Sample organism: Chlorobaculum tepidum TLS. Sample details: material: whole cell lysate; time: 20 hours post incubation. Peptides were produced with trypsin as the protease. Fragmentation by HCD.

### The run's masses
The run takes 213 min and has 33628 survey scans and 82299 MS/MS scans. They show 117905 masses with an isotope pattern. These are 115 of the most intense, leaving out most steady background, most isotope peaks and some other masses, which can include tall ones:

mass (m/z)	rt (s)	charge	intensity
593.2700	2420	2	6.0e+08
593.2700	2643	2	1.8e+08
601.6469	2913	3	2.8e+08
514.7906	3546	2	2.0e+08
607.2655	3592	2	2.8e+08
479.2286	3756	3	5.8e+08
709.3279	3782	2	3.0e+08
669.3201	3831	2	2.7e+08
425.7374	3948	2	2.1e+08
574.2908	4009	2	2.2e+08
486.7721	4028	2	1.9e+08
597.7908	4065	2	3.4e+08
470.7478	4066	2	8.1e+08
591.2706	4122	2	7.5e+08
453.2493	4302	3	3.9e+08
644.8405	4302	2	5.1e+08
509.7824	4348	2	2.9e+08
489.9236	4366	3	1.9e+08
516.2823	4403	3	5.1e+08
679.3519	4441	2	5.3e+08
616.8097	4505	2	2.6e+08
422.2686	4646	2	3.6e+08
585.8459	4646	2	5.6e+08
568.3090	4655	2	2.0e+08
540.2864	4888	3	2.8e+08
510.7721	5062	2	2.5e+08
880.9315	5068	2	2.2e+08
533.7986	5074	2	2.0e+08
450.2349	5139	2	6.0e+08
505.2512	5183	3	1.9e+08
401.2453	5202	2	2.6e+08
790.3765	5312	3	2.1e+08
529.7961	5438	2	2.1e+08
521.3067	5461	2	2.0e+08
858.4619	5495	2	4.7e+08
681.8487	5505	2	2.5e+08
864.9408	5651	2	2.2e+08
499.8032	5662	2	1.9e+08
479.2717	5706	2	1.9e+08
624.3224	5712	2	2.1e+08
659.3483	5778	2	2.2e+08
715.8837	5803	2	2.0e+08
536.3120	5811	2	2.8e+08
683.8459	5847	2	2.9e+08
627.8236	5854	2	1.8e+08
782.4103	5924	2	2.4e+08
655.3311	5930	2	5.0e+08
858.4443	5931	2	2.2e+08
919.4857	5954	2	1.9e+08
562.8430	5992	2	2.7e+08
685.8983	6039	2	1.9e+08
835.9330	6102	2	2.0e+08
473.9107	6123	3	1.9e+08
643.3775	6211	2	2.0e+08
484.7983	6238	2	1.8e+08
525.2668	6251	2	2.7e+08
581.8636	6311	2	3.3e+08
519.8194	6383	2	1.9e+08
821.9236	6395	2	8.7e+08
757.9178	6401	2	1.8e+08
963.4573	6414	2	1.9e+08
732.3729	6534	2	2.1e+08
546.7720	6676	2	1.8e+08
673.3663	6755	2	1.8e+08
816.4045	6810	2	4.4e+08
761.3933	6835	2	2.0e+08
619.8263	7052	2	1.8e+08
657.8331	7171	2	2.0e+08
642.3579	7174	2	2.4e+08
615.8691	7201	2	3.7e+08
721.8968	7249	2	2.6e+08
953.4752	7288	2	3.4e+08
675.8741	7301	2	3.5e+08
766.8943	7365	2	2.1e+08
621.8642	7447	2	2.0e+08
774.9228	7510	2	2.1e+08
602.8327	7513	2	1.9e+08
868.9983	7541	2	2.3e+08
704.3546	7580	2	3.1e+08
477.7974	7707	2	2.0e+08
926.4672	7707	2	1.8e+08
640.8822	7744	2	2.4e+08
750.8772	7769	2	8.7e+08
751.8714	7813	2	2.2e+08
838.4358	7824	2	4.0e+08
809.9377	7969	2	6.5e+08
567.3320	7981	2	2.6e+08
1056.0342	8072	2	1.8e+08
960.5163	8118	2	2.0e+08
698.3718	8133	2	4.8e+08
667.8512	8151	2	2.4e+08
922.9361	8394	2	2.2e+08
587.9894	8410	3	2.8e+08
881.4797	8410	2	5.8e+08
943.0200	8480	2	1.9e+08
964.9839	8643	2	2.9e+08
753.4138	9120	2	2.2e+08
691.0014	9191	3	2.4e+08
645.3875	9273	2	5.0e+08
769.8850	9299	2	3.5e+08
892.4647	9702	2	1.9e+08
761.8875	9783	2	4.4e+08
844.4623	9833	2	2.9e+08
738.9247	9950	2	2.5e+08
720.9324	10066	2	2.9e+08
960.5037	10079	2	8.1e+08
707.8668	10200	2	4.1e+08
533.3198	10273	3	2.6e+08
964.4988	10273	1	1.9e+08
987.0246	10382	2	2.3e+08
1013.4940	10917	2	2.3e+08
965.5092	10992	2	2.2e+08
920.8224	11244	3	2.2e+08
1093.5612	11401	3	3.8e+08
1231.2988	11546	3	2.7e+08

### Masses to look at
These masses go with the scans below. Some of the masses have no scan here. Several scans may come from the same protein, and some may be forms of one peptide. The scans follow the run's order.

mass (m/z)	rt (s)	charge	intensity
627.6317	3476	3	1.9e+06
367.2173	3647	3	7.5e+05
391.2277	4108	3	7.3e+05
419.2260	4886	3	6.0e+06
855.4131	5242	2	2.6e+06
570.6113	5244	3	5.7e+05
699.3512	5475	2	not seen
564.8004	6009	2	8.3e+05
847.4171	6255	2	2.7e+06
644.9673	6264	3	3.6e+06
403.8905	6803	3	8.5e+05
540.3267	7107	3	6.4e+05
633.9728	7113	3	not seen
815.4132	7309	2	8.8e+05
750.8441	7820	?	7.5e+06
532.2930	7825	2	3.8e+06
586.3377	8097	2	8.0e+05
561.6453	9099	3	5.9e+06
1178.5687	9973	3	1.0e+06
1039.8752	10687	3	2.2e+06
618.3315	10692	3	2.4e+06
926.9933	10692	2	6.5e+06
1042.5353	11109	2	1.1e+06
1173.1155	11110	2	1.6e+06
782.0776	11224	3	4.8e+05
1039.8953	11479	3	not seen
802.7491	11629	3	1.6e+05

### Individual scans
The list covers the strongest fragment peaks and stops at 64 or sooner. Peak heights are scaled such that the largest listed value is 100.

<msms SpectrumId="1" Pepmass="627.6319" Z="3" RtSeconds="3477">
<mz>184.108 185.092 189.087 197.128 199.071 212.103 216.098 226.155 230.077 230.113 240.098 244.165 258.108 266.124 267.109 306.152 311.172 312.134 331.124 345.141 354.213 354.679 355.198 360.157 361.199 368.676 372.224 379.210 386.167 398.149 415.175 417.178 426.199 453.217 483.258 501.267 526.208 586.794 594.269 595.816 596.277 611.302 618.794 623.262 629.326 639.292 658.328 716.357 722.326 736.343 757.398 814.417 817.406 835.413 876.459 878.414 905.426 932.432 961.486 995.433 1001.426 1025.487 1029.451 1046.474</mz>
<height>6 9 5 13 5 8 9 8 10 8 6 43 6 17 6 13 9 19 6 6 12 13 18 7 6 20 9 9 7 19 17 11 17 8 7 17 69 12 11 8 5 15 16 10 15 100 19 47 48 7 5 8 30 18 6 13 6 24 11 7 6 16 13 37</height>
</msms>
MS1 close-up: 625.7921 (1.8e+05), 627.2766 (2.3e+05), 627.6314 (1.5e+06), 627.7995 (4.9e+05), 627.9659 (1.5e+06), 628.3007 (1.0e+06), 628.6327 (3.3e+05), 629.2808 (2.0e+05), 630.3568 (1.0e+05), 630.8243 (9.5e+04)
Peak assignments:
| m/z | ion |
|---|---|
| 189.087 | TS internal |
| 197.128 | PV internal |
| 216.098 | SQ internal |
| 226.155 | y2-H2O |
| 230.077 | ND internal |
| 240.098 | QE-H2O internal |
| 244.165 | y2 |
| 258.108 | QE internal |
| 266.124 | HQ internal |
| 267.109 | EH internal |
| 311.172 | PVN internal |
| 331.124 | NDT internal |
| 345.141 | SQE internal |
| 354.213 | y3-H2O |
| 355.198 | y3-NH3 |
| 368.676 | b6++ |
| 372.224 | y3 |
| 379.210 | HQI internal |
| 386.167 | QEQ internal |
| 398.149 | b3 |
| 426.199 | PVND internal |
| 483.258 | y4-H2O |
| 501.267 | y4 |
| 526.208 | b4 |
| 611.302 | a5 |
| 629.326 | y5 |
| 639.292 | b5 |
| 716.357 | y6 |
| 736.343 | b6 |
| 817.406 | y7 |
| 835.413 | b7 |
| 932.432 | y8 |
| 1029.451 | y9-NH3 |
| 1046.474 | y9 |
Ranking:
#1 MEHQIPVNDTSQEQPK, probability 99%
From: DUF883 domain-containing protein (CT1767, Q8KBL9)
Likely co-fragmented peptide: QTFGVGAGQM[Oxidation]SR (2+, m/z 627.80): b2 230.113, y5 594.269, y7 722.326, y9 878.414, y10 1025.487

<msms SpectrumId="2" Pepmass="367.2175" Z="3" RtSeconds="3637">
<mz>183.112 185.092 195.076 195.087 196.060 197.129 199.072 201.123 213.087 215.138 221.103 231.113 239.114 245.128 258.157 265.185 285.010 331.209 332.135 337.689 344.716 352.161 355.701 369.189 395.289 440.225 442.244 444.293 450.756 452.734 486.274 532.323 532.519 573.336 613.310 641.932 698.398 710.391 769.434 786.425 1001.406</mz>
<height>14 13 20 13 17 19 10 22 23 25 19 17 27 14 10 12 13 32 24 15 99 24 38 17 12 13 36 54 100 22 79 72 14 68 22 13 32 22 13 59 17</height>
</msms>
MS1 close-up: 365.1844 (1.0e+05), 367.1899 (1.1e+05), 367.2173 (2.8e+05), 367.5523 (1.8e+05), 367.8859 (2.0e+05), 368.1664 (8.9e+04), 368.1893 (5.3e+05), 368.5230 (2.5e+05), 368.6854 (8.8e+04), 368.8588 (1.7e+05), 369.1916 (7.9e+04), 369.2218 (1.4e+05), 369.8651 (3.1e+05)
Peak assignments:
| m/z | ion |
|---|---|
| 183.112 | b2-NH3 |
| 258.157 | y4-NH3++ |
| 344.716 | y5++ |
| 369.189 | PDR internal |
| 440.225 | APDR internal |
| 442.244 | y7-NH3++ |
| 450.756 | y7++ |
| 486.274 | y8++ |
| 532.323 | y4 |
| 613.310 | PDRPF internal |
| 786.425 | y6-NH3 |
Ranking:
#1 KAPDRPFIR, probability 75%
#2 anything else, probability 25%
From: UDP-N-acetylenolpyruvoylglucosamine reductase (murB, Q8KD27), if the peptide is right

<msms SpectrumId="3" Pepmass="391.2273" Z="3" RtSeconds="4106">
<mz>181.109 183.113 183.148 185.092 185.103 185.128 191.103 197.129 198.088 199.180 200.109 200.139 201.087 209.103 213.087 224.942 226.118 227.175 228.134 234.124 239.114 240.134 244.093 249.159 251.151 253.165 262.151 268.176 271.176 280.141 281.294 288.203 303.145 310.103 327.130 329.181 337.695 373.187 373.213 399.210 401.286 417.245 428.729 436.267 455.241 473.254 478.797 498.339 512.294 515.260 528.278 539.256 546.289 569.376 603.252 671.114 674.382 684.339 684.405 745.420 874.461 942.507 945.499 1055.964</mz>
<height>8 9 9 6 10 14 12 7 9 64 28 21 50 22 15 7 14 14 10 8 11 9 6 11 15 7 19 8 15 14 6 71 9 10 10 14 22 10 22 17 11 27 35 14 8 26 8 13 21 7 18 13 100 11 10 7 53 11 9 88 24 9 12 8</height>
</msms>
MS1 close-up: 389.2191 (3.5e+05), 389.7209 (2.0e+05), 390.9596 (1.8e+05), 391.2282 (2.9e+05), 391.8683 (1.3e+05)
Peak assignments:
| m/z | ion |
|---|---|
| 185.128 | IA internal |
| 199.180 | a2 |
| 200.139 | AK internal |
| 201.087 | AE internal |
| 227.175 | b2 |
| 271.176 | y2-NH3 |
| 288.203 | y2 |
| 329.181 | y5-NH3++ |
| 337.695 | y5++ |
| 373.213 | y6++ |
| 417.245 | y3 |
| 428.729 | y7-H2O++ |
| 473.254 | y8++ |
| 528.278 | y4-H2O |
| 546.289 | y4 |
| 674.382 | y5 |
| 745.420 | y6 |
| 874.461 | y7 |
| 945.499 | y8 |
Ranking:
#1 LIAEAKEELR, probability 99%
From: Cysteine-rich CWC (CT0186, Q8KFY4)

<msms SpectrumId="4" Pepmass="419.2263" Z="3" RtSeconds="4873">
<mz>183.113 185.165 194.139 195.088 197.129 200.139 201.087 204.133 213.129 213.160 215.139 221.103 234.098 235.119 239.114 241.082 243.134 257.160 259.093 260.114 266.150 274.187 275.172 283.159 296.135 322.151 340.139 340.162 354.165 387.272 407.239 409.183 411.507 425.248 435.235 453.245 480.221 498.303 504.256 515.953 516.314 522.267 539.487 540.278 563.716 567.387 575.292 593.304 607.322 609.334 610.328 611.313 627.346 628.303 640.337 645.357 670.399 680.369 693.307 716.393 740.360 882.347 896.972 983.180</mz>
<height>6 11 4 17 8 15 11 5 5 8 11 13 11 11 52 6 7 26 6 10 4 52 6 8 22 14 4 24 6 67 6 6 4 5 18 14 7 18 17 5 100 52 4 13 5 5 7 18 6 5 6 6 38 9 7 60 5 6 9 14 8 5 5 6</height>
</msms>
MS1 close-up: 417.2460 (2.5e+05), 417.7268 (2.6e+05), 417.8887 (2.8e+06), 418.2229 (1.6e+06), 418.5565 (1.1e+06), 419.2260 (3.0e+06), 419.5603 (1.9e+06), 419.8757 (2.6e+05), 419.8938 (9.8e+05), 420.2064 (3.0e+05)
Peak assignments:
| m/z | ion |
|---|---|
| 185.165 | IV-CO internal |
| 194.139 | y3++ |
| 197.129 | TL-H2O internal |
| 201.087 | AE internal |
| 213.160 | IV internal |
| 215.139 | TL internal |
| 221.103 | b2-H2O |
| 239.114 | b2 |
| 241.082 | EE-H2O internal |
| 243.134 | EI internal |
| 257.160 | y2-NH3 |
| 259.093 | EE internal |
| 274.187 | y2 |
| 322.151 | b3-H2O |
| 340.162 | b3 |
| 387.272 | y3 |
| 425.248 | a4 |
| 435.235 | b4-H2O |
| 453.245 | b4 |
| 498.303 | y4-H2O |
| 516.314 | y4 |
| 522.267 | b5-H2O |
| 540.278 | b5 |
| 593.304 | b6-H2O |
| 611.313 | b6 |
| 627.346 | y5-H2O |
| 645.357 | y5 |
| 716.393 | y6 |
| 740.360 | b7 |
Ranking:
#1 HTTLSAEEIVR, probability 99%
From: ATP-dependent protease subunit HslV (hslV, Q8KD62)

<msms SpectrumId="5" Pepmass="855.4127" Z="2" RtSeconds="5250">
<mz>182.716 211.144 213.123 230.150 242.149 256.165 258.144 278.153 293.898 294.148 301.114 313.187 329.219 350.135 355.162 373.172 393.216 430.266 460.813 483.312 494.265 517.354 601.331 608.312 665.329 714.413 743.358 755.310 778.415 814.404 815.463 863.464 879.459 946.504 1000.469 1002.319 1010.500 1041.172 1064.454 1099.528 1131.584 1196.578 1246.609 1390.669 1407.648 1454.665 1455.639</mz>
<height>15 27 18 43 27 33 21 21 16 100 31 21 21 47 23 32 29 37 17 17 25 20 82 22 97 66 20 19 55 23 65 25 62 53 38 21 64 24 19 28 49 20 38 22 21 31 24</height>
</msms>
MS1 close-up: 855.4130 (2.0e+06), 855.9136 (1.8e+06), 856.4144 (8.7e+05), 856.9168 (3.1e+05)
Peak assignments:
| m/z | ion |
|---|---|
| 230.150 | y2-CH4SO |
| 242.149 | ALG internal |
| 256.165 | b3 |
| 258.144 | LGS internal |
| 294.148 | y2 |
| 301.114 | DGQ internal |
| 313.187 | b4 |
| 329.219 | y3-CH4SO |
| 373.172 | LGSD internal |
| 393.216 | y3 |
| 430.266 | y4-CH4SO |
| 494.265 | y4 |
| 601.331 | y6-CH4SO |
| 608.312 | y5 |
| 665.329 | y6 |
| 714.413 | y7-CH4SO |
| 778.415 | y7 |
| 815.463 | y8-CH4SO |
| 879.459 | y8 |
| 946.504 | y9-CH4SO |
| 1010.500 | y9 |
| 1131.584 | y11-CH4SO |
| 1246.609 | y12-CH4SO |
| 1390.669 | y14-CH4SO |
| 1454.665 | y14 |
Ranking:
#1 AALGSDGQMTLGNTVM[Oxidation]K, probability 99%
From: ATP-dependent protease subunit HslV (hslV, Q8KD62)

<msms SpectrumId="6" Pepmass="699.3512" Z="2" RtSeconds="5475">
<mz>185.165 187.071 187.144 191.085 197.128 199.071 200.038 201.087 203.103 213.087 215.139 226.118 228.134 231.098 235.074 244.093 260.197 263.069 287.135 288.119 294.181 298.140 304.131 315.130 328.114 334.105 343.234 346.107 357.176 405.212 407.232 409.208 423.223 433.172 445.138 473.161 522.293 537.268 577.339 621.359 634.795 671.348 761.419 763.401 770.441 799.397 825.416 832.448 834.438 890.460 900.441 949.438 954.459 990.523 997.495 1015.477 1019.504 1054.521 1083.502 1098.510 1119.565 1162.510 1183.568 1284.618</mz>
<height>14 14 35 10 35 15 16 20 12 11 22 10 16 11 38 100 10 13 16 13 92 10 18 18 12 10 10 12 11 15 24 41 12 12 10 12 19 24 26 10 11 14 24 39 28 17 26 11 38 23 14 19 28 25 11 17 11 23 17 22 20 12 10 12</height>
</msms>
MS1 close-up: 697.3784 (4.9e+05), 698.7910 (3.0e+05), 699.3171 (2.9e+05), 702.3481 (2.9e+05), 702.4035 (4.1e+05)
Peak assignments:
| m/z | ion |
|---|---|
| 187.144 | a2 |
| 197.128 | b2-H2O |
| 215.139 | b2 |
| 244.093 | GEG internal |
| 260.197 | y2 |
| 288.119 | TEG internal |
| 315.130 | AGEG internal |
| 343.234 | y3-CH4SO |
| 357.176 | GEGI internal |
| 407.232 | y3 |
| 409.208 | y8-NH3++ |
| 577.339 | y5 |
| 763.401 | y7 |
| 770.441 | y8-CH4SO |
| 834.438 | y8 |
| 990.523 | y10-CH4SO |
| 997.495 | y9 |
| 1054.521 | y10 |
| 1119.565 | y11-CH4SO |
| 1183.568 | y11 |
| 1284.618 | y12 |
Ranking:
#1 ITEGYAGEGIM[Oxidation]LK, probability 99%
From: Uncharacterized N-acetyltransferase CT2212 (CT2212, P59599)
Likely co-fragmented peptide: SM[Oxidation]M[Oxidation]DTVYNEFK (2+, m/z 698.79): b2 235.074, y2 294.181, y3 423.223, y4 537.268, y6 799.397, y7 900.441, y8 1015.477, y9 1162.510

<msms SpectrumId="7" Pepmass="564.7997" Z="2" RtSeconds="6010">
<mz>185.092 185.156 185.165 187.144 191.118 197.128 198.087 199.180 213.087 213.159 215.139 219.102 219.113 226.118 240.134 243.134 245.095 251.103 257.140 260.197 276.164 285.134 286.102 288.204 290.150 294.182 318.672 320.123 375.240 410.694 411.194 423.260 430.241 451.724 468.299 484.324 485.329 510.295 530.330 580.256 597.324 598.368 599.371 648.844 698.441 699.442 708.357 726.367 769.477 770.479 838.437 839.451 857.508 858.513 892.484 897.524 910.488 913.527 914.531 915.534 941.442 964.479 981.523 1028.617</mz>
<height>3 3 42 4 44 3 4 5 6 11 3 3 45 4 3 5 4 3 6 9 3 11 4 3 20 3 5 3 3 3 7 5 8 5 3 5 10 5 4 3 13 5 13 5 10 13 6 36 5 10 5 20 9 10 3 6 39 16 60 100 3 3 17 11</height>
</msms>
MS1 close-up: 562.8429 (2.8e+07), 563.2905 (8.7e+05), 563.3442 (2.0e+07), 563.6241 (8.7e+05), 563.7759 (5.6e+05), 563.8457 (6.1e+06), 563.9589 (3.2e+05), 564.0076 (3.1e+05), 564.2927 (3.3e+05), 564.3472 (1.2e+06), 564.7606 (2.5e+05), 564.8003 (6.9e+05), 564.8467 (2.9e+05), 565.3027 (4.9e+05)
Peak assignments:
| m/z | ion |
|---|---|
| 191.118 | a2 |
| 219.113 | b2 |
| 260.197 | y2 |
| 290.150 | b3 |
| 423.260 | y3 |
| 510.295 | y4 |
| 597.324 | y5 |
| 708.357 | y6-H2O |
| 726.367 | y6 |
| 839.451 | y7 |
| 892.484 | y8-H2O |
| 910.488 | y8 |
| 964.479 | b9-H2O |
| 981.523 | y9 |
Ranking:
#1 FAAIESSYLK, probability 99%
From: Iron(III) ABC transporter, periplasmic iron-binding protein (CT0410, Q8KFB7)

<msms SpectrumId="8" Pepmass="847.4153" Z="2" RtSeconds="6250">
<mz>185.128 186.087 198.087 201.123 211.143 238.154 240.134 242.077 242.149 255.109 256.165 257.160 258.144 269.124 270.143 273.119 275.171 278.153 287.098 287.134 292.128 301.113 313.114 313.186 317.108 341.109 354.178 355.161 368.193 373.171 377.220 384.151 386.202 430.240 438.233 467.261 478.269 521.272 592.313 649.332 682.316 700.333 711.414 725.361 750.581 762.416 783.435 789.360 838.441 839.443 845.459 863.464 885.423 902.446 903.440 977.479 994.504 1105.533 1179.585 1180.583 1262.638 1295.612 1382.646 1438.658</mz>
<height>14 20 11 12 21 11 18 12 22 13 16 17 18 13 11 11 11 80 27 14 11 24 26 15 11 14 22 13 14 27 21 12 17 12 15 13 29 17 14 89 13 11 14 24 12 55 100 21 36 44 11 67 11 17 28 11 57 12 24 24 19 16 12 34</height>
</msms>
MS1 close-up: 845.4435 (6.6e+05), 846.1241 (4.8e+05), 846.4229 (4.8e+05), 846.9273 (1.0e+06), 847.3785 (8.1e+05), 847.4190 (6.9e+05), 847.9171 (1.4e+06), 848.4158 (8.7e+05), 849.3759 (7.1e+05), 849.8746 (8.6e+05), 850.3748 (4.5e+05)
Against scan 5, this peptide measures about 15.99 Da lighter. Recurring here: that scan's b3 and b4. Moved by the same mass: that scan's y2 to 278.153, y3 to 377.220, y4 to 478.269, y5 to 592.313, y6 to 649.332.
Peak assignments:
| m/z | ion |
|---|---|
| 238.154 | b3-H2O |
| 240.134 | LGS-H2O internal |
| 242.149 | ALG internal |
| 255.109 | GNT-H2O internal |
| 256.165 | b3 |
| 258.144 | LGS internal |
| 273.119 | GNT internal |
| 278.153 | y2 |
| 301.113 | DGQ internal |
| 313.186 | b4 |
| 317.108 | GSDG internal |
| 373.171 | LGSD internal |
| 377.220 | y3 |
| 386.202 | TLGN internal |
| 478.269 | y4 |
| 592.313 | y5 |
| 649.332 | y6 |
| 682.316 | b8-H2O |
| 762.416 | y7 |
| 845.459 | y8-H2O |
| 863.464 | y8 |
| 977.479 | y9-NH3 |
| 994.504 | y9 |
| 1105.533 | y10-NH3 |
| 1179.585 | y11 |
| 1180.583 | y11 13C |
| 1438.658 | y14 |
Ranking:
#1 AALGSDGQMTLGNTVMK, probability 99%
From: ATP-dependent protease subunit HslV (hslV, Q8KD62)
Likely co-fragmented peptide: GNDAAEYAIGFM[Oxidation]YQK (2+, m/z 847.38): y2 275.171, b3 287.098, y3 438.233, y6 789.360, y7 902.446

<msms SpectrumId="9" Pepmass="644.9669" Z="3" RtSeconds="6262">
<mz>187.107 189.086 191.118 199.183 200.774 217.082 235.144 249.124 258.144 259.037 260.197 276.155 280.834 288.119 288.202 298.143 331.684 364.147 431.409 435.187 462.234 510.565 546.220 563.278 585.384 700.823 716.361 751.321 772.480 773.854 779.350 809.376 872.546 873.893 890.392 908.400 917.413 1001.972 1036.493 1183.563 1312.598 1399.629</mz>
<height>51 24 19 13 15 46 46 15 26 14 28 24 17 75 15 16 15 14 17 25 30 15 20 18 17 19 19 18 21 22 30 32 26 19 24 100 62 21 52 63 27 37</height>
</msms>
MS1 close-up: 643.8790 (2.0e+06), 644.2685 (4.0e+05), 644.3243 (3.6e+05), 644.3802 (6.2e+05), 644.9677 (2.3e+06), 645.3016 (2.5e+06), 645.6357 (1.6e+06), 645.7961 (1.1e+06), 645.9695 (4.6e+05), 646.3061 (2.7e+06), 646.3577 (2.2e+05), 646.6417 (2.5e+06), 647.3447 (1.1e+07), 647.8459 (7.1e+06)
Peak assignments:
| m/z | ion |
|---|---|
| 187.107 | b2 |
| 189.086 | SE-CO internal |
| 217.082 | SE internal |
| 258.144 | y2-H2O |
| 276.155 | y2 |
| 288.119 | SEA internal |
| 298.143 | b3-H2O |
| 364.147 | FSE internal |
| 435.187 | SEAF internal |
| 462.234 | y3 |
| 546.220 | ETWE internal |
| 563.278 | y4 |
| 773.854 | y12++ |
| 779.350 | y6 |
| 809.376 | y13++ |
| 873.893 | y14++ |
| 890.392 | y7-H2O |
| 908.400 | y7 |
| 917.413 | y15++ |
| 1036.493 | y8 |
| 1183.563 | y9 |
| 1312.598 | y10 |
| 1399.629 | y11 |
Ranking:
#1 VSEAFSEFKESETWEK, probability 99%
From: DUF883 domain-containing protein (CT1767, Q8KBL9)

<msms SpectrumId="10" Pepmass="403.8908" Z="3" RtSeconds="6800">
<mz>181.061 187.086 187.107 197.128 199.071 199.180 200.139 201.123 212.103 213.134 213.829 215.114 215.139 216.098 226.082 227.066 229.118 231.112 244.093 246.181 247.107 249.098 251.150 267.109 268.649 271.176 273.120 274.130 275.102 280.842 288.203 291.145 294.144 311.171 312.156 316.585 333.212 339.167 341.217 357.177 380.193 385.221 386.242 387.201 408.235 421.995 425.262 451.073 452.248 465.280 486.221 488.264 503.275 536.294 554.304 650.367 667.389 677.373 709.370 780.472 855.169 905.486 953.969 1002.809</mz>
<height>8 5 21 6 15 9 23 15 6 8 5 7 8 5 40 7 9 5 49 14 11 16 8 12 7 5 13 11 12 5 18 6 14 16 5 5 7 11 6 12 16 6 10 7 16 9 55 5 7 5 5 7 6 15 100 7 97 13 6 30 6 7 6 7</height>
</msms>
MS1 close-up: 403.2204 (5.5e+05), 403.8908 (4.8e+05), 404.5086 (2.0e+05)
Peak assignments:
| m/z | ion |
|---|---|
| 187.107 | b2 |
| 201.123 | VE-CO internal |
| 213.134 | y3++ |
| 216.098 | EN-CO internal |
| 226.082 | EN-H2O internal |
| 229.118 | VE internal |
| 244.093 | EN internal |
| 249.098 | EH-H2O internal |
| 251.150 | HI internal |
| 267.109 | EH internal |
| 268.649 | y4-H2O++ |
| 271.176 | y2-NH3 |
| 288.203 | y2 |
| 339.167 | ENI-H2O internal |
| 341.217 | NII internal |
| 357.177 | ENI internal |
| 380.193 | IEH internal |
| 408.235 | y3-NH3 |
| 425.262 | y3 |
| 503.275 | y8-H2O++ |
| 536.294 | y4-H2O |
| 554.304 | y4 |
| 650.367 | y5-NH3 |
| 667.389 | y5 |
| 780.472 | y6 |
Ranking:
#1 SVENIIEHIR, probability 99%
From: Uncharacterized N-acetyltransferase CT2212 (CT2212, P59599)

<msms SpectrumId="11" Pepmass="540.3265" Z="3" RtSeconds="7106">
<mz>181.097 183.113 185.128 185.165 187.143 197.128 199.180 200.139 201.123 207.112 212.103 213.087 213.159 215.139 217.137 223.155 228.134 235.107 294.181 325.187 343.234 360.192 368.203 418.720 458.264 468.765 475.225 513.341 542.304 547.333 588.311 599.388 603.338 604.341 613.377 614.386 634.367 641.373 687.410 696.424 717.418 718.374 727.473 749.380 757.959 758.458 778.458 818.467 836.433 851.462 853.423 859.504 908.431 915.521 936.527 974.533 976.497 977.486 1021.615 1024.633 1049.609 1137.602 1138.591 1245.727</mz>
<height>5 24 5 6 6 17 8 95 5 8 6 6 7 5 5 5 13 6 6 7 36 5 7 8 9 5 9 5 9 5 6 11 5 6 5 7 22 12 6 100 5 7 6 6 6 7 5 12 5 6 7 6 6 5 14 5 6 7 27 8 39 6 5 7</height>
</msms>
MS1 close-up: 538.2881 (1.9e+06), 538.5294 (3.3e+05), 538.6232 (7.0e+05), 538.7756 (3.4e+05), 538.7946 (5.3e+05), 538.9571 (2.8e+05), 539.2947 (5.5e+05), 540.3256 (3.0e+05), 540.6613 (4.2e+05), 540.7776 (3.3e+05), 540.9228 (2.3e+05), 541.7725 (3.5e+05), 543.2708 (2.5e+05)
Peak assignments:
| m/z | ion |
|---|---|
| 200.139 | a2 |
| 228.134 | b2 |
| 325.187 | b3 |
| 343.234 | y3 |
| 368.203 | PNR internal |
| 513.341 | y5 |
| 614.386 | y6 |
| 687.410 | b13++ |
| 696.424 | y13++ |
| 727.473 | y7 |
| 1024.633 | y10 |
Ranking:
#1 NLPNRPTVLTGLPVK, probability 99%
From: Iron(III) ABC transporter, periplasmic iron-binding protein (CT0410, Q8KFB7)

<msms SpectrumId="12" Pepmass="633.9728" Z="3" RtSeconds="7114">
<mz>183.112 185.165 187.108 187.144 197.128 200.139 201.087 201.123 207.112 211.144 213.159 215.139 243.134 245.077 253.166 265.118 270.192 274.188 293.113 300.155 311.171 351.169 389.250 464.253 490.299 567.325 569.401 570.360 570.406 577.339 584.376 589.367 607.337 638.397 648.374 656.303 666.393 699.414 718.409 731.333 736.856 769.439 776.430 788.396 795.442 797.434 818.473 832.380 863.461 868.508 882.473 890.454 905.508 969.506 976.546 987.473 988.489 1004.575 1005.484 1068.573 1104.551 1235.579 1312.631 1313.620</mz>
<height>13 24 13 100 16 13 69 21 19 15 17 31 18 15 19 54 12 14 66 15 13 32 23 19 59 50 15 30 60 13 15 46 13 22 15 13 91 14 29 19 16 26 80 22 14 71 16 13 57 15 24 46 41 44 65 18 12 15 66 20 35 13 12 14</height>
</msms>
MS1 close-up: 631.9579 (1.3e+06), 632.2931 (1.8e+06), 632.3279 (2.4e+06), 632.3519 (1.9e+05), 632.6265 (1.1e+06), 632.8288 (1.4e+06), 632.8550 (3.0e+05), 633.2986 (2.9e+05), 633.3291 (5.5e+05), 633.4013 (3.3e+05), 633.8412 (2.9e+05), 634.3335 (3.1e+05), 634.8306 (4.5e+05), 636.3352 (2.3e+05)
Peak assignments: nothing assigned
Ranking: not identified

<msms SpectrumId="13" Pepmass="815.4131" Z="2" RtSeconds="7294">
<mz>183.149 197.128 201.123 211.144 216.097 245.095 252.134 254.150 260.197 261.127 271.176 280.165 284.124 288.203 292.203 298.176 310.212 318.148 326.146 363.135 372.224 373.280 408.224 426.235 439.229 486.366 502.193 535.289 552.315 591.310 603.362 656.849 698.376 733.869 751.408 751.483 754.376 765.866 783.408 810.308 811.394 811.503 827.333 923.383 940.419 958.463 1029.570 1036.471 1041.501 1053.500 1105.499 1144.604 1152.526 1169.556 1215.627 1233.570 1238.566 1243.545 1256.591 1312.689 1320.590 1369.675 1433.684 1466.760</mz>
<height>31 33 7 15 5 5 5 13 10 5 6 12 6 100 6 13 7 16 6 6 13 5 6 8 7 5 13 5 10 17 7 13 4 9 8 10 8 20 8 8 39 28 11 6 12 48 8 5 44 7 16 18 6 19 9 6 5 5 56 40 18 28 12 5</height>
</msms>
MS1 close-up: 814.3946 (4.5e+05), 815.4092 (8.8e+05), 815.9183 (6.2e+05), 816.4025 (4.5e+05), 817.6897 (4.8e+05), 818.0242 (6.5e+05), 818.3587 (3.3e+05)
Peak assignments: nothing assigned
Ranking: no peptide assigned
Seems to contain ions of: VPLSQM[Oxidation]FGYSTDLR (2+, m/z 815.40): b2 197.128, y2 288.203, b3 310.212, y5 591.310, y6 754.376, y7 811.394, y8 958.463, y9 1105.499, y11 1320.590

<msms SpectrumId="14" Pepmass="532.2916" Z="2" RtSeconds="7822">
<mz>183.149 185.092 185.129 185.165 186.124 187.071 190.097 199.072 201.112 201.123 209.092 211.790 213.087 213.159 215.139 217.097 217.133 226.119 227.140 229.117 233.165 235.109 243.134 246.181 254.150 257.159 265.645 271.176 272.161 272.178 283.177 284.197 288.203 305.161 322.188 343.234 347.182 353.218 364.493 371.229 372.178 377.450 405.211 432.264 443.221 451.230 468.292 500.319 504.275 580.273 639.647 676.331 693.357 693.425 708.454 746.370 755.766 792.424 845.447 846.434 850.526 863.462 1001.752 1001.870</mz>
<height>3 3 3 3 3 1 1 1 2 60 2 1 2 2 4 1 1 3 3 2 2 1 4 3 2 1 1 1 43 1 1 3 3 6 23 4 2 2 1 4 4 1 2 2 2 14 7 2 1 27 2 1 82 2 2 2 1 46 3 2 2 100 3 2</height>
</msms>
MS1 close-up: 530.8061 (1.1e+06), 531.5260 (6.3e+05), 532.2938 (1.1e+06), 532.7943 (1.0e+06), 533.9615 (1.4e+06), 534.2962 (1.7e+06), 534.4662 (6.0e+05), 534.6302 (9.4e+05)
Peak assignments:
| m/z | ion |
|---|---|
| 185.129 | LA internal |
| 185.165 | VL-CO internal |
| 201.123 | b2 |
| 213.159 | VL internal |
| 215.139 | LE-CO internal |
| 243.134 | LE internal |
| 254.150 | b3-H2O |
| 272.161 | b3 |
| 284.197 | LAV internal |
| 305.161 | y2-NH3 |
| 322.188 | y2 |
| 343.234 | a4 |
| 347.182 | y5++ |
| 353.218 | b4-H2O |
| 371.229 | b4 |
| 372.178 | LEE internal |
| 451.230 | y3 |
| 580.273 | y4 |
| 676.331 | y5-NH3 |
| 693.357 | y5 |
| 792.424 | y6 |
| 845.447 | y7-H2O |
| 846.434 | y7-NH3 |
| 863.462 | y7 |
Ranking:
#1 SLAVLEEFR, probability 99%
From: Uncharacterized N-acetyltransferase CT2212 (CT2212, P59599)

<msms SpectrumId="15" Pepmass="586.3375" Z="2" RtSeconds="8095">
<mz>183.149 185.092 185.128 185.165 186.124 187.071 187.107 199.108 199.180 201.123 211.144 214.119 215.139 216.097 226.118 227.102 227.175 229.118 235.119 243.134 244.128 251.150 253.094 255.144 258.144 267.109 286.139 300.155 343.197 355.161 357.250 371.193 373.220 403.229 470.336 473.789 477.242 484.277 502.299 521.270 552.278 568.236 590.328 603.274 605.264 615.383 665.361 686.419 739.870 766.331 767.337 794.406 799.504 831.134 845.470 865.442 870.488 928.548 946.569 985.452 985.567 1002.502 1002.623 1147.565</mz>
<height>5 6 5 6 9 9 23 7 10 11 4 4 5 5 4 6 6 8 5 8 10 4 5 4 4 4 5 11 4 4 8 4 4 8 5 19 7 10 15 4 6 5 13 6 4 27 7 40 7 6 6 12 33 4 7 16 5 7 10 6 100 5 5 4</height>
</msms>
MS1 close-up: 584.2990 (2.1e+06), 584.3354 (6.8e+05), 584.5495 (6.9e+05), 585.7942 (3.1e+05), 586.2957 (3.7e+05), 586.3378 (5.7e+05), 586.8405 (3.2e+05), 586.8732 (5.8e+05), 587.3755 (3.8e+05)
Peak assignments:
| m/z | ion |
|---|---|
| 185.128 | LA internal |
| 187.071 | GE internal |
| 187.107 | b2 |
| 201.123 | LD-CO internal |
| 215.139 | EL-CO internal |
| 226.118 | b3-H2O |
| 229.118 | LD internal |
| 243.134 | EL internal |
| 244.128 | b3 |
| 286.139 | VGE internal |
| 300.155 | GEL internal |
| 355.161 | b4-H2O |
| 371.193 | GELA internal |
| 403.229 | y3 |
| 484.277 | y9-H2O++ |
| 502.299 | y4 |
| 615.383 | y5 |
| 686.419 | y6 |
| 799.504 | y7 |
| 928.548 | y8 |
| 985.567 | y9 |
Ranking:
#1 SVGELALVLDR, probability 99%
From: UDP-N-acetylenolpyruvoylglucosamine reductase (murB, Q8KD27)

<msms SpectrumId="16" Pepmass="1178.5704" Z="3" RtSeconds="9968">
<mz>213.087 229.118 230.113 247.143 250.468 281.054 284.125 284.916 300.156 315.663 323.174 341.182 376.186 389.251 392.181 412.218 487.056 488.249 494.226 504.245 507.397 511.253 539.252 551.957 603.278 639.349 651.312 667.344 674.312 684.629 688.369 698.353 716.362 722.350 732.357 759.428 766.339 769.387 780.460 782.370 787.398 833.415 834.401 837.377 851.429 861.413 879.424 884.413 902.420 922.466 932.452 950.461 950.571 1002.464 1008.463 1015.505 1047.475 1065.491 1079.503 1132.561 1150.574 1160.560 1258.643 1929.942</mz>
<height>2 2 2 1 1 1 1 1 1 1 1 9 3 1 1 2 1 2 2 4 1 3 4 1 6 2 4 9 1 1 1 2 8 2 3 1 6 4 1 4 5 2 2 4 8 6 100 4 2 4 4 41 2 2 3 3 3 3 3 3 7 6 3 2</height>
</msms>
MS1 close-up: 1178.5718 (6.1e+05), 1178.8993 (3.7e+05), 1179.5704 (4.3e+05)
Peak assignments:
| m/z | ion |
|---|---|
| 213.087 | b2 |
| 323.174 | b3-H2O |
| 341.182 | b3 |
| 603.278 | b5 |
| 674.312 | b6 |
Ranking:
#1 DPKDFADRFM[Oxidation]YEYSIN[Deamidated]YGQAPLTLLVGYTK picked at isotope +1, probability 25%
#2 DPKDFADRFM[Oxidation]YEYSINYGQ[Deamidated]APLTLLVGYTK picked at isotope +1, probability 10%
#3 ALAAGADSVMMGSVFAGTDESPGETILYEGRRFK, probability 5%
#4 anything else, probability 60%
From: Vitamin D-binding protein (GC, Q3MHN5, Bos taurus), a common contaminant, if the peptide is right

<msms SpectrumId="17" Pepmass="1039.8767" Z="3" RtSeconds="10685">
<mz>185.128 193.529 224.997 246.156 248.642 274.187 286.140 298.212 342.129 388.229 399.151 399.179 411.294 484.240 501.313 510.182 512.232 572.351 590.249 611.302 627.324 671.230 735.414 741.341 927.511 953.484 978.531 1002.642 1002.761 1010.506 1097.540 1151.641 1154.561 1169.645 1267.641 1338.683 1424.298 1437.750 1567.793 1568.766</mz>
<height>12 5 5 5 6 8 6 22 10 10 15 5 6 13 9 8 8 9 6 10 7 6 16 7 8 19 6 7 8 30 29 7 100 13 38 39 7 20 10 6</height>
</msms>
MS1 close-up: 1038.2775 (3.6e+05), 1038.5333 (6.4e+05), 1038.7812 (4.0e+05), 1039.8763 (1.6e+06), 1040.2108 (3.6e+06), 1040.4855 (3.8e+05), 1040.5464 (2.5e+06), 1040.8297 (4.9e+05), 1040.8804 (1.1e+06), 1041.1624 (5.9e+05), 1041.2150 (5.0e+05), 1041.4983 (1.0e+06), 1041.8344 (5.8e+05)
Peak assignments:
| m/z | ion |
|---|---|
| 185.128 | b2 |
| 246.156 | y2 |
| 286.140 | DGI internal |
| 298.212 | b3 |
| 342.129 | PED internal |
| 388.229 | y4 |
| 399.151 | PEDG internal |
| 411.294 | b4 |
| 501.313 | y5 |
| 512.232 | PEDGI internal |
| 572.351 | y6 |
| 611.302 | PEDGIV internal |
| 735.414 | y7 |
| 927.511 | b10 |
| 953.484 | y9 |
| 1010.506 | y10 |
| 1097.540 | y11 |
| 1154.561 | y12 |
| 1169.645 | b12 |
| 1267.641 | y13 |
| 1338.683 | y14 |
| 1437.750 | y15 |
| 1567.793 | b16 |
Ranking:
#1 ALIISGTGDVIEPEDGIVAIGSGSMYALAAAR, probability 99%
From: ATP-dependent protease subunit HslV (hslV, Q8KD62)

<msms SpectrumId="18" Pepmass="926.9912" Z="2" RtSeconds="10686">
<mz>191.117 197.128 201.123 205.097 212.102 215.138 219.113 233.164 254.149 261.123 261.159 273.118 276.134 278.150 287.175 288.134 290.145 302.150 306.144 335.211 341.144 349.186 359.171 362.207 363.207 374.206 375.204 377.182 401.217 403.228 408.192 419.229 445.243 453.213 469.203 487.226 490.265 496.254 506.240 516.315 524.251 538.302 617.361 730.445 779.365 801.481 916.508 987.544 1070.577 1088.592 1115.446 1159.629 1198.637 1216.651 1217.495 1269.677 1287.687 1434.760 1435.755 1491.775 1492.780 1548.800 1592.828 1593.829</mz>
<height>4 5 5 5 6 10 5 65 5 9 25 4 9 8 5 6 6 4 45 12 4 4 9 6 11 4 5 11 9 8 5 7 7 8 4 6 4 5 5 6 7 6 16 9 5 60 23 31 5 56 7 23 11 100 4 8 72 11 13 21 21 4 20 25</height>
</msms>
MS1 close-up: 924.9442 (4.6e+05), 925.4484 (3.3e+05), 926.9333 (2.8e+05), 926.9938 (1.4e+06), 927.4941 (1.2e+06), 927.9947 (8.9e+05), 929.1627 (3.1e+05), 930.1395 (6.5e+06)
Peak assignments:
| m/z | ion |
|---|---|
| 191.117 | FA-CO internal |
| 197.128 | IT-H2O internal |
| 205.097 | GF internal |
| 215.138 | IT internal |
| 219.113 | FA internal |
| 233.164 | a2 |
| 261.159 | b2 |
| 273.118 | y2-NH3 |
| 276.134 | GFA internal |
| 288.134 | TGF-H2O internal |
| 290.145 | y2 |
| 306.144 | TGF internal |
| 362.207 | b3 |
| 377.182 | TGFA internal |
| 401.217 | b4-H2O |
| 403.228 | y3 |
| 419.229 | b4 |
| 516.315 | y4 |
| 617.361 | y5 |
| 730.445 | y6 |
| 801.481 | y7 |
| 916.508 | y8 |
| 987.544 | y9 |
| 1070.577 | y10-H2O |
| 1088.592 | y10 |
| 1159.629 | y11 |
| 1198.637 | y12-H2O |
| 1216.651 | y12 |
| 1269.677 | y13-H2O |
| 1287.687 | y13 |
| 1434.760 | y14 |
| 1435.755 | y14 13C |
| 1491.775 | y15 |
| 1492.780 | y15 13C |
| 1592.828 | y16 |
| 1593.829 | y16 13C |
Ranking:
#1 FITGFAGATADALTLLDR, probability 99%
From: ATP-dependent protease subunit HslV (hslV, Q8KD62)

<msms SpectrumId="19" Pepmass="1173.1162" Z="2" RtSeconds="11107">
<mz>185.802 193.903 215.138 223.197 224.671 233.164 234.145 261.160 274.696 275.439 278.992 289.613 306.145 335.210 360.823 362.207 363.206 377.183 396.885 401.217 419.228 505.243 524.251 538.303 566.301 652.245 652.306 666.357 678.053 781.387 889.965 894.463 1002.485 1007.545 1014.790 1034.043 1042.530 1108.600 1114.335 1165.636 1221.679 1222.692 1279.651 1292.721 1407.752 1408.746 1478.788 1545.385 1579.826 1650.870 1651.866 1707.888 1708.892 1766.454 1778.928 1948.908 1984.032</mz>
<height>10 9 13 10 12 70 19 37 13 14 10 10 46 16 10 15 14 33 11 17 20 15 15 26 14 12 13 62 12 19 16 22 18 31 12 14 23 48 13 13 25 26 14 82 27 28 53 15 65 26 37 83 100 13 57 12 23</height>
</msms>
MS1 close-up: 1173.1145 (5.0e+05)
Peak assignments:
| m/z | ion |
|---|---|
| 215.138 | IT internal |
| 233.164 | a2 |
| 234.145 | y2 |
| 261.160 | b2 |
| 306.145 | TGF internal |
| 362.207 | b3 |
| 377.183 | TGFA internal |
| 401.217 | b4-H2O |
| 419.228 | b4 |
| 538.303 | a5 |
| 566.301 | b5 |
| 666.357 | y5 |
| 781.387 | y6 |
| 889.965 | y17++ |
| 894.463 | y7 |
| 1007.545 | y8 |
| 1042.530 | y20++ |
| 1108.600 | y9 |
| 1221.679 | y10 |
| 1222.692 | y10 13C |
| 1292.721 | y11 |
| 1407.752 | y12 |
| 1408.746 | y12 13C |
| 1478.788 | y13 |
| 1579.826 | y14 |
| 1650.870 | y15 |
| 1651.866 | y15 13C |
| 1707.888 | y16 |
| 1708.892 | y16 13C |
| 1778.928 | y17 |
Ranking:
#1 FITGFAGATADALTLLDRFESK picked at isotope +1, probability 99%
From: ATP-dependent protease subunit HslV (hslV, Q8KD62)

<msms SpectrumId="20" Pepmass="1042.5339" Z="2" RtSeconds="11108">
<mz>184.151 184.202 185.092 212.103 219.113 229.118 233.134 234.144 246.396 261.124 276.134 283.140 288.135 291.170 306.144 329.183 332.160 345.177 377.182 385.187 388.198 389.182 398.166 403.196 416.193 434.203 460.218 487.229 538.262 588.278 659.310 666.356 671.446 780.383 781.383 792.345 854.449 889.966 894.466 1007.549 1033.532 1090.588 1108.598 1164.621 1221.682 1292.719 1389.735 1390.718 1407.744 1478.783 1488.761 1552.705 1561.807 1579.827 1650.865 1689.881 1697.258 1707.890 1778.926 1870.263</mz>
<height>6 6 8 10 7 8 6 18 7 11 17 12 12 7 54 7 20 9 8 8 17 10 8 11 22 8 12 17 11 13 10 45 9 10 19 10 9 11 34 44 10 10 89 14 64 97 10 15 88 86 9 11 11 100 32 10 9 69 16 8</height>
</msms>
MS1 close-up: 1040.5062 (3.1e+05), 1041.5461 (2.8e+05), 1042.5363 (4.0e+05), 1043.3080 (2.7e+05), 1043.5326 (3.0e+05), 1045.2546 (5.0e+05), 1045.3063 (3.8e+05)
Peak assignments:
| m/z | ion |
|---|---|
| 219.113 | FA internal |
| 229.118 | LD internal |
| 234.144 | y2 |
| 276.134 | GFA internal |
| 288.135 | b3-H2O |
| 306.144 | b3 |
| 345.177 | y3-H2O |
| 377.182 | b4 |
| 416.193 | b5-H2O |
| 434.203 | b5 |
| 487.229 | b6-H2O |
| 588.278 | b7-H2O |
| 659.310 | b8-H2O |
| 666.356 | y5 |
| 781.383 | y6 |
| 792.345 | b9 |
| 854.449 | y16++ |
| 889.966 | y17++ |
| 894.466 | y7 |
| 1007.549 | y8 |
| 1033.532 | parent-H2O++ |
| 1090.588 | y9-H2O |
| 1108.598 | y9 |
| 1221.682 | y10 |
| 1292.719 | y11 |
| 1389.735 | y12-H2O |
| 1390.718 | y12-NH3 |
| 1407.744 | y12 |
| 1478.783 | y13 |
| 1561.807 | y14-H2O |
| 1579.827 | y14 |
| 1650.865 | y15 |
| 1689.881 | y16-H2O |
| 1707.890 | y16 |
| 1778.926 | y17 |
Ranking:
#1 TGFAGATADALTLLDRFESK, probability 99%
From: ATP-dependent protease subunit HslV (hslV, Q8KD62)

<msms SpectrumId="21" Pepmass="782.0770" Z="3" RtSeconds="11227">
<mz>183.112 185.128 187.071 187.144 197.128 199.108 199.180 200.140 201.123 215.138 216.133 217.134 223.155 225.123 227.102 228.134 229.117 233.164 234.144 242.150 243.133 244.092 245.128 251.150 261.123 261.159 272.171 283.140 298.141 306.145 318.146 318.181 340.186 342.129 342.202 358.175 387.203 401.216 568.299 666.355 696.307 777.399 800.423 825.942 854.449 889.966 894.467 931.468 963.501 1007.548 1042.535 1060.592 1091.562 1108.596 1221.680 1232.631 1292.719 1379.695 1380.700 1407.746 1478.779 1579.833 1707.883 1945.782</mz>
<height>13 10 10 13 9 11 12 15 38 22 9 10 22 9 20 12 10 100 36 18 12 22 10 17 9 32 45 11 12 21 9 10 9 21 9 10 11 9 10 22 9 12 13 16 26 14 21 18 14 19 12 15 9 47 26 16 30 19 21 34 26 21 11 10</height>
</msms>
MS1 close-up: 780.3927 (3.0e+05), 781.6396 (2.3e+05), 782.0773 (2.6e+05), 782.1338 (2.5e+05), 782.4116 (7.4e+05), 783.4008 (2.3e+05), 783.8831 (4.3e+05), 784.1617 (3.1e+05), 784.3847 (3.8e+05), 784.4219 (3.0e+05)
Against scan 20, the neutral mass is about 260.16 Da heavier. The peaks in common include scan 20's y10, y11, y12, y13, y14, y16, y16++ and y17++.
Peak assignments:
| m/z | ion |
|---|---|
| 185.128 | AL internal |
| 187.071 | AD internal |
| 187.144 | IT-CO internal |
| 197.128 | IT-H2O internal |
| 201.123 | LD-CO internal |
| 215.138 | IT internal |
| 216.133 | y2-H2O |
| 229.117 | LD internal |
| 233.164 | a2 |
| 234.144 | y2 |
| 261.159 | b2 |
| 306.145 | TGF internal |
| 342.202 | LLD internal |
| 401.216 | b4-H2O |
| 666.355 | y5 |
| 825.942 | y15++ |
| 854.449 | y16++ |
| 889.966 | y17++ |
| 894.467 | y7 |
| 963.501 | y18++ |
| 1007.548 | y8 |
| 1042.535 | y20++ |
| 1091.562 | y9-NH3 |
| 1108.596 | y9 |
| 1221.680 | y10 |
| 1292.719 | y11 |
| 1407.746 | y12 |
| 1478.779 | y13 |
| 1579.833 | y14 |
| 1707.883 | y16 |
Ranking:
#1 FITGFAGATADALTLLDRFESK, probability 99%
From: ATP-dependent protease subunit HslV (hslV, Q8KD62)

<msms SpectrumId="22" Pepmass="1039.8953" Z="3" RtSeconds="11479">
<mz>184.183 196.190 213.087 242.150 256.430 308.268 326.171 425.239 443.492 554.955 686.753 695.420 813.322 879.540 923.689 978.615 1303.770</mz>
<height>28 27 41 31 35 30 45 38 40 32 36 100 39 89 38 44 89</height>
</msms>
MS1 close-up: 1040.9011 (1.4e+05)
Peak assignments:
| m/z | ion |
|---|---|
| 213.087 | PD internal |
| 242.150 | b3 |
| 326.171 | PDL internal |
| 425.239 | PDLV internal |
| 695.420 | y7 |
| 879.540 | y9 |
| 978.615 | y10 |
| 1303.770 | y13 |
Ranking:
#1 AIGM[Oxidation]PFSPDVEALLNLEPDLVIAPALPAAR picked at isotope +1, probability 55%
#2 anything else, probability 45%
From: Iron(III) ABC transporter, periplasmic iron-binding protein (CT0410, Q8KFB7), if the peptide is right

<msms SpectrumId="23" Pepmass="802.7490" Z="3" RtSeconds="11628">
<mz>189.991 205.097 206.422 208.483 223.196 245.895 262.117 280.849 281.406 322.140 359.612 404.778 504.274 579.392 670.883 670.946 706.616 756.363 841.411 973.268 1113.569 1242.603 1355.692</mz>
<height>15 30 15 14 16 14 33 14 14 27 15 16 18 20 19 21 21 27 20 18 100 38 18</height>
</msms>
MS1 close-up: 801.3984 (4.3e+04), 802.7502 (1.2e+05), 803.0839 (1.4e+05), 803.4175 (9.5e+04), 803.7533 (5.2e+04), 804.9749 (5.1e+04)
Peak assignments:
| m/z | ion |
|---|---|
| 205.097 | b2 |
| 262.117 | b3 |
| 322.140 | SYA internal |
| 504.274 | y4 |
| 756.363 | y6 |
| 1113.569 | y9 |
| 1242.603 | y10 |
| 1355.692 | y11 |
Ranking:
#1 GFGIELSYALLEPFIHDDTLR, probability 90%
From: UDP-N-acetylenolpyruvoylglucosamine reductase (murB, Q8KD27)

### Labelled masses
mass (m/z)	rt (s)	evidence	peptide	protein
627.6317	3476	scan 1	MEHQIPVNDTSQEQPK	DUF883 domain-containing protein (Q8KBL9)
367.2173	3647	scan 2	KAPDRPFIR (uncertain)	murB, if the peptide is right
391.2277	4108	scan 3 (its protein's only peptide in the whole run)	LIAEAKEELR	Cysteine-rich CWC (Q8KFY4) (rests on one peptide)
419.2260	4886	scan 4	HTTLSAEEIVR	hslV
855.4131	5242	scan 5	AALGSDGQMTLGNTVM[Oxidation]K	hslV
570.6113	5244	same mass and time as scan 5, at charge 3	AALGSDGQMTLGNTVM[Oxidation]K	hslV
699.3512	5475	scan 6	ITEGYAGEGIM[Oxidation]LK	CT2212
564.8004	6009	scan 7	FAAIESSYLK	Iron(III) ABC transporter, periplasmic iron-binding protein (Q8KFB7)
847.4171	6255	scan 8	AALGSDGQMTLGNTVMK	hslV
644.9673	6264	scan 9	VSEAFSEFKESETWEK	DUF883 domain-containing protein (Q8KBL9)
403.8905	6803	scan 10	SVENIIEHIR	CT2212
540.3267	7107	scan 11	NLPNRPTVLTGLPVK	Iron(III) ABC transporter, periplasmic iron-binding protein (Q8KFB7)
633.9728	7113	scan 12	no label	-
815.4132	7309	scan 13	no label	-
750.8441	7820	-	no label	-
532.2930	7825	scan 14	SLAVLEEFR	CT2212
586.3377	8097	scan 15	SVGELALVLDR	murB
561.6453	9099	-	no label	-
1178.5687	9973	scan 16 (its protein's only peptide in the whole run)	DPKDFADRFM[Oxidation]YEYSIN[Deamidated]YGQAPLTLLVGYTK picked at isotope +1 (only a guess)	GC of Bos taurus, a contaminant, if the peptide is right (rests on one peptide)
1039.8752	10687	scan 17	ALIISGTGDVIEPEDGIVAIGSGSMYALAAAR	hslV
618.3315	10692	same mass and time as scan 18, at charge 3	FITGFAGATADALTLLDR	hslV
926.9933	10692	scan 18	FITGFAGATADALTLLDR	hslV
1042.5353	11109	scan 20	TGFAGATADALTLLDRFESK	hslV
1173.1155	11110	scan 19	FITGFAGATADALTLLDRFESK picked at isotope +1	hslV
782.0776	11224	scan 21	FITGFAGATADALTLLDRFESK	hslV
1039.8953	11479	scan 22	AIGM[Oxidation]PFSPDVEALLNLEPDLVIAPALPAAR picked at isotope +1 (uncertain)	Iron(III) ABC transporter, periplasmic iron-binding protein (Q8KFB7), if the peptide is right
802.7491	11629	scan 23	GFGIELSYALLEPFIHDDTLR	murB

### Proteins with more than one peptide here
- Scans 1 and 9: 2 peptides of DUF883 domain-containing protein (CT1767, Q8KBL9). These scans cover residues 1-16 and 36-51 of its 88 residues.
- Scans 4, 5, 8, 17, 18, 19, 20 and 21: 6 peptides of ATP-dependent protease subunit HslV (hslV, Q8KD62). These scans cover residues 22-38, 52-73, 113-144 and 149-159 of its 181 residues.
- Scans 6, 10 and 14: 3 peptides of Uncharacterized N-acetyltransferase CT2212 (CT2212, P59599). These scans cover residues 22-34, 36-45 and 74-82 of its 155 residues.
- Scans 7 and 11: 2 peptides of Iron(III) ABC transporter, periplasmic iron-binding protein (CT0410, Q8KFB7). These scans cover residues 236-245 and 252-266 of its 403 residues. Scan 22 may belong here too.
- Scans 15 and 23: 2 peptides of UDP-N-acetylenolpyruvoylglucosamine reductase (murB, Q8KD27). These scans cover residues 36-46 and 472-492 of its 530 residues. Scan 2 may belong here too.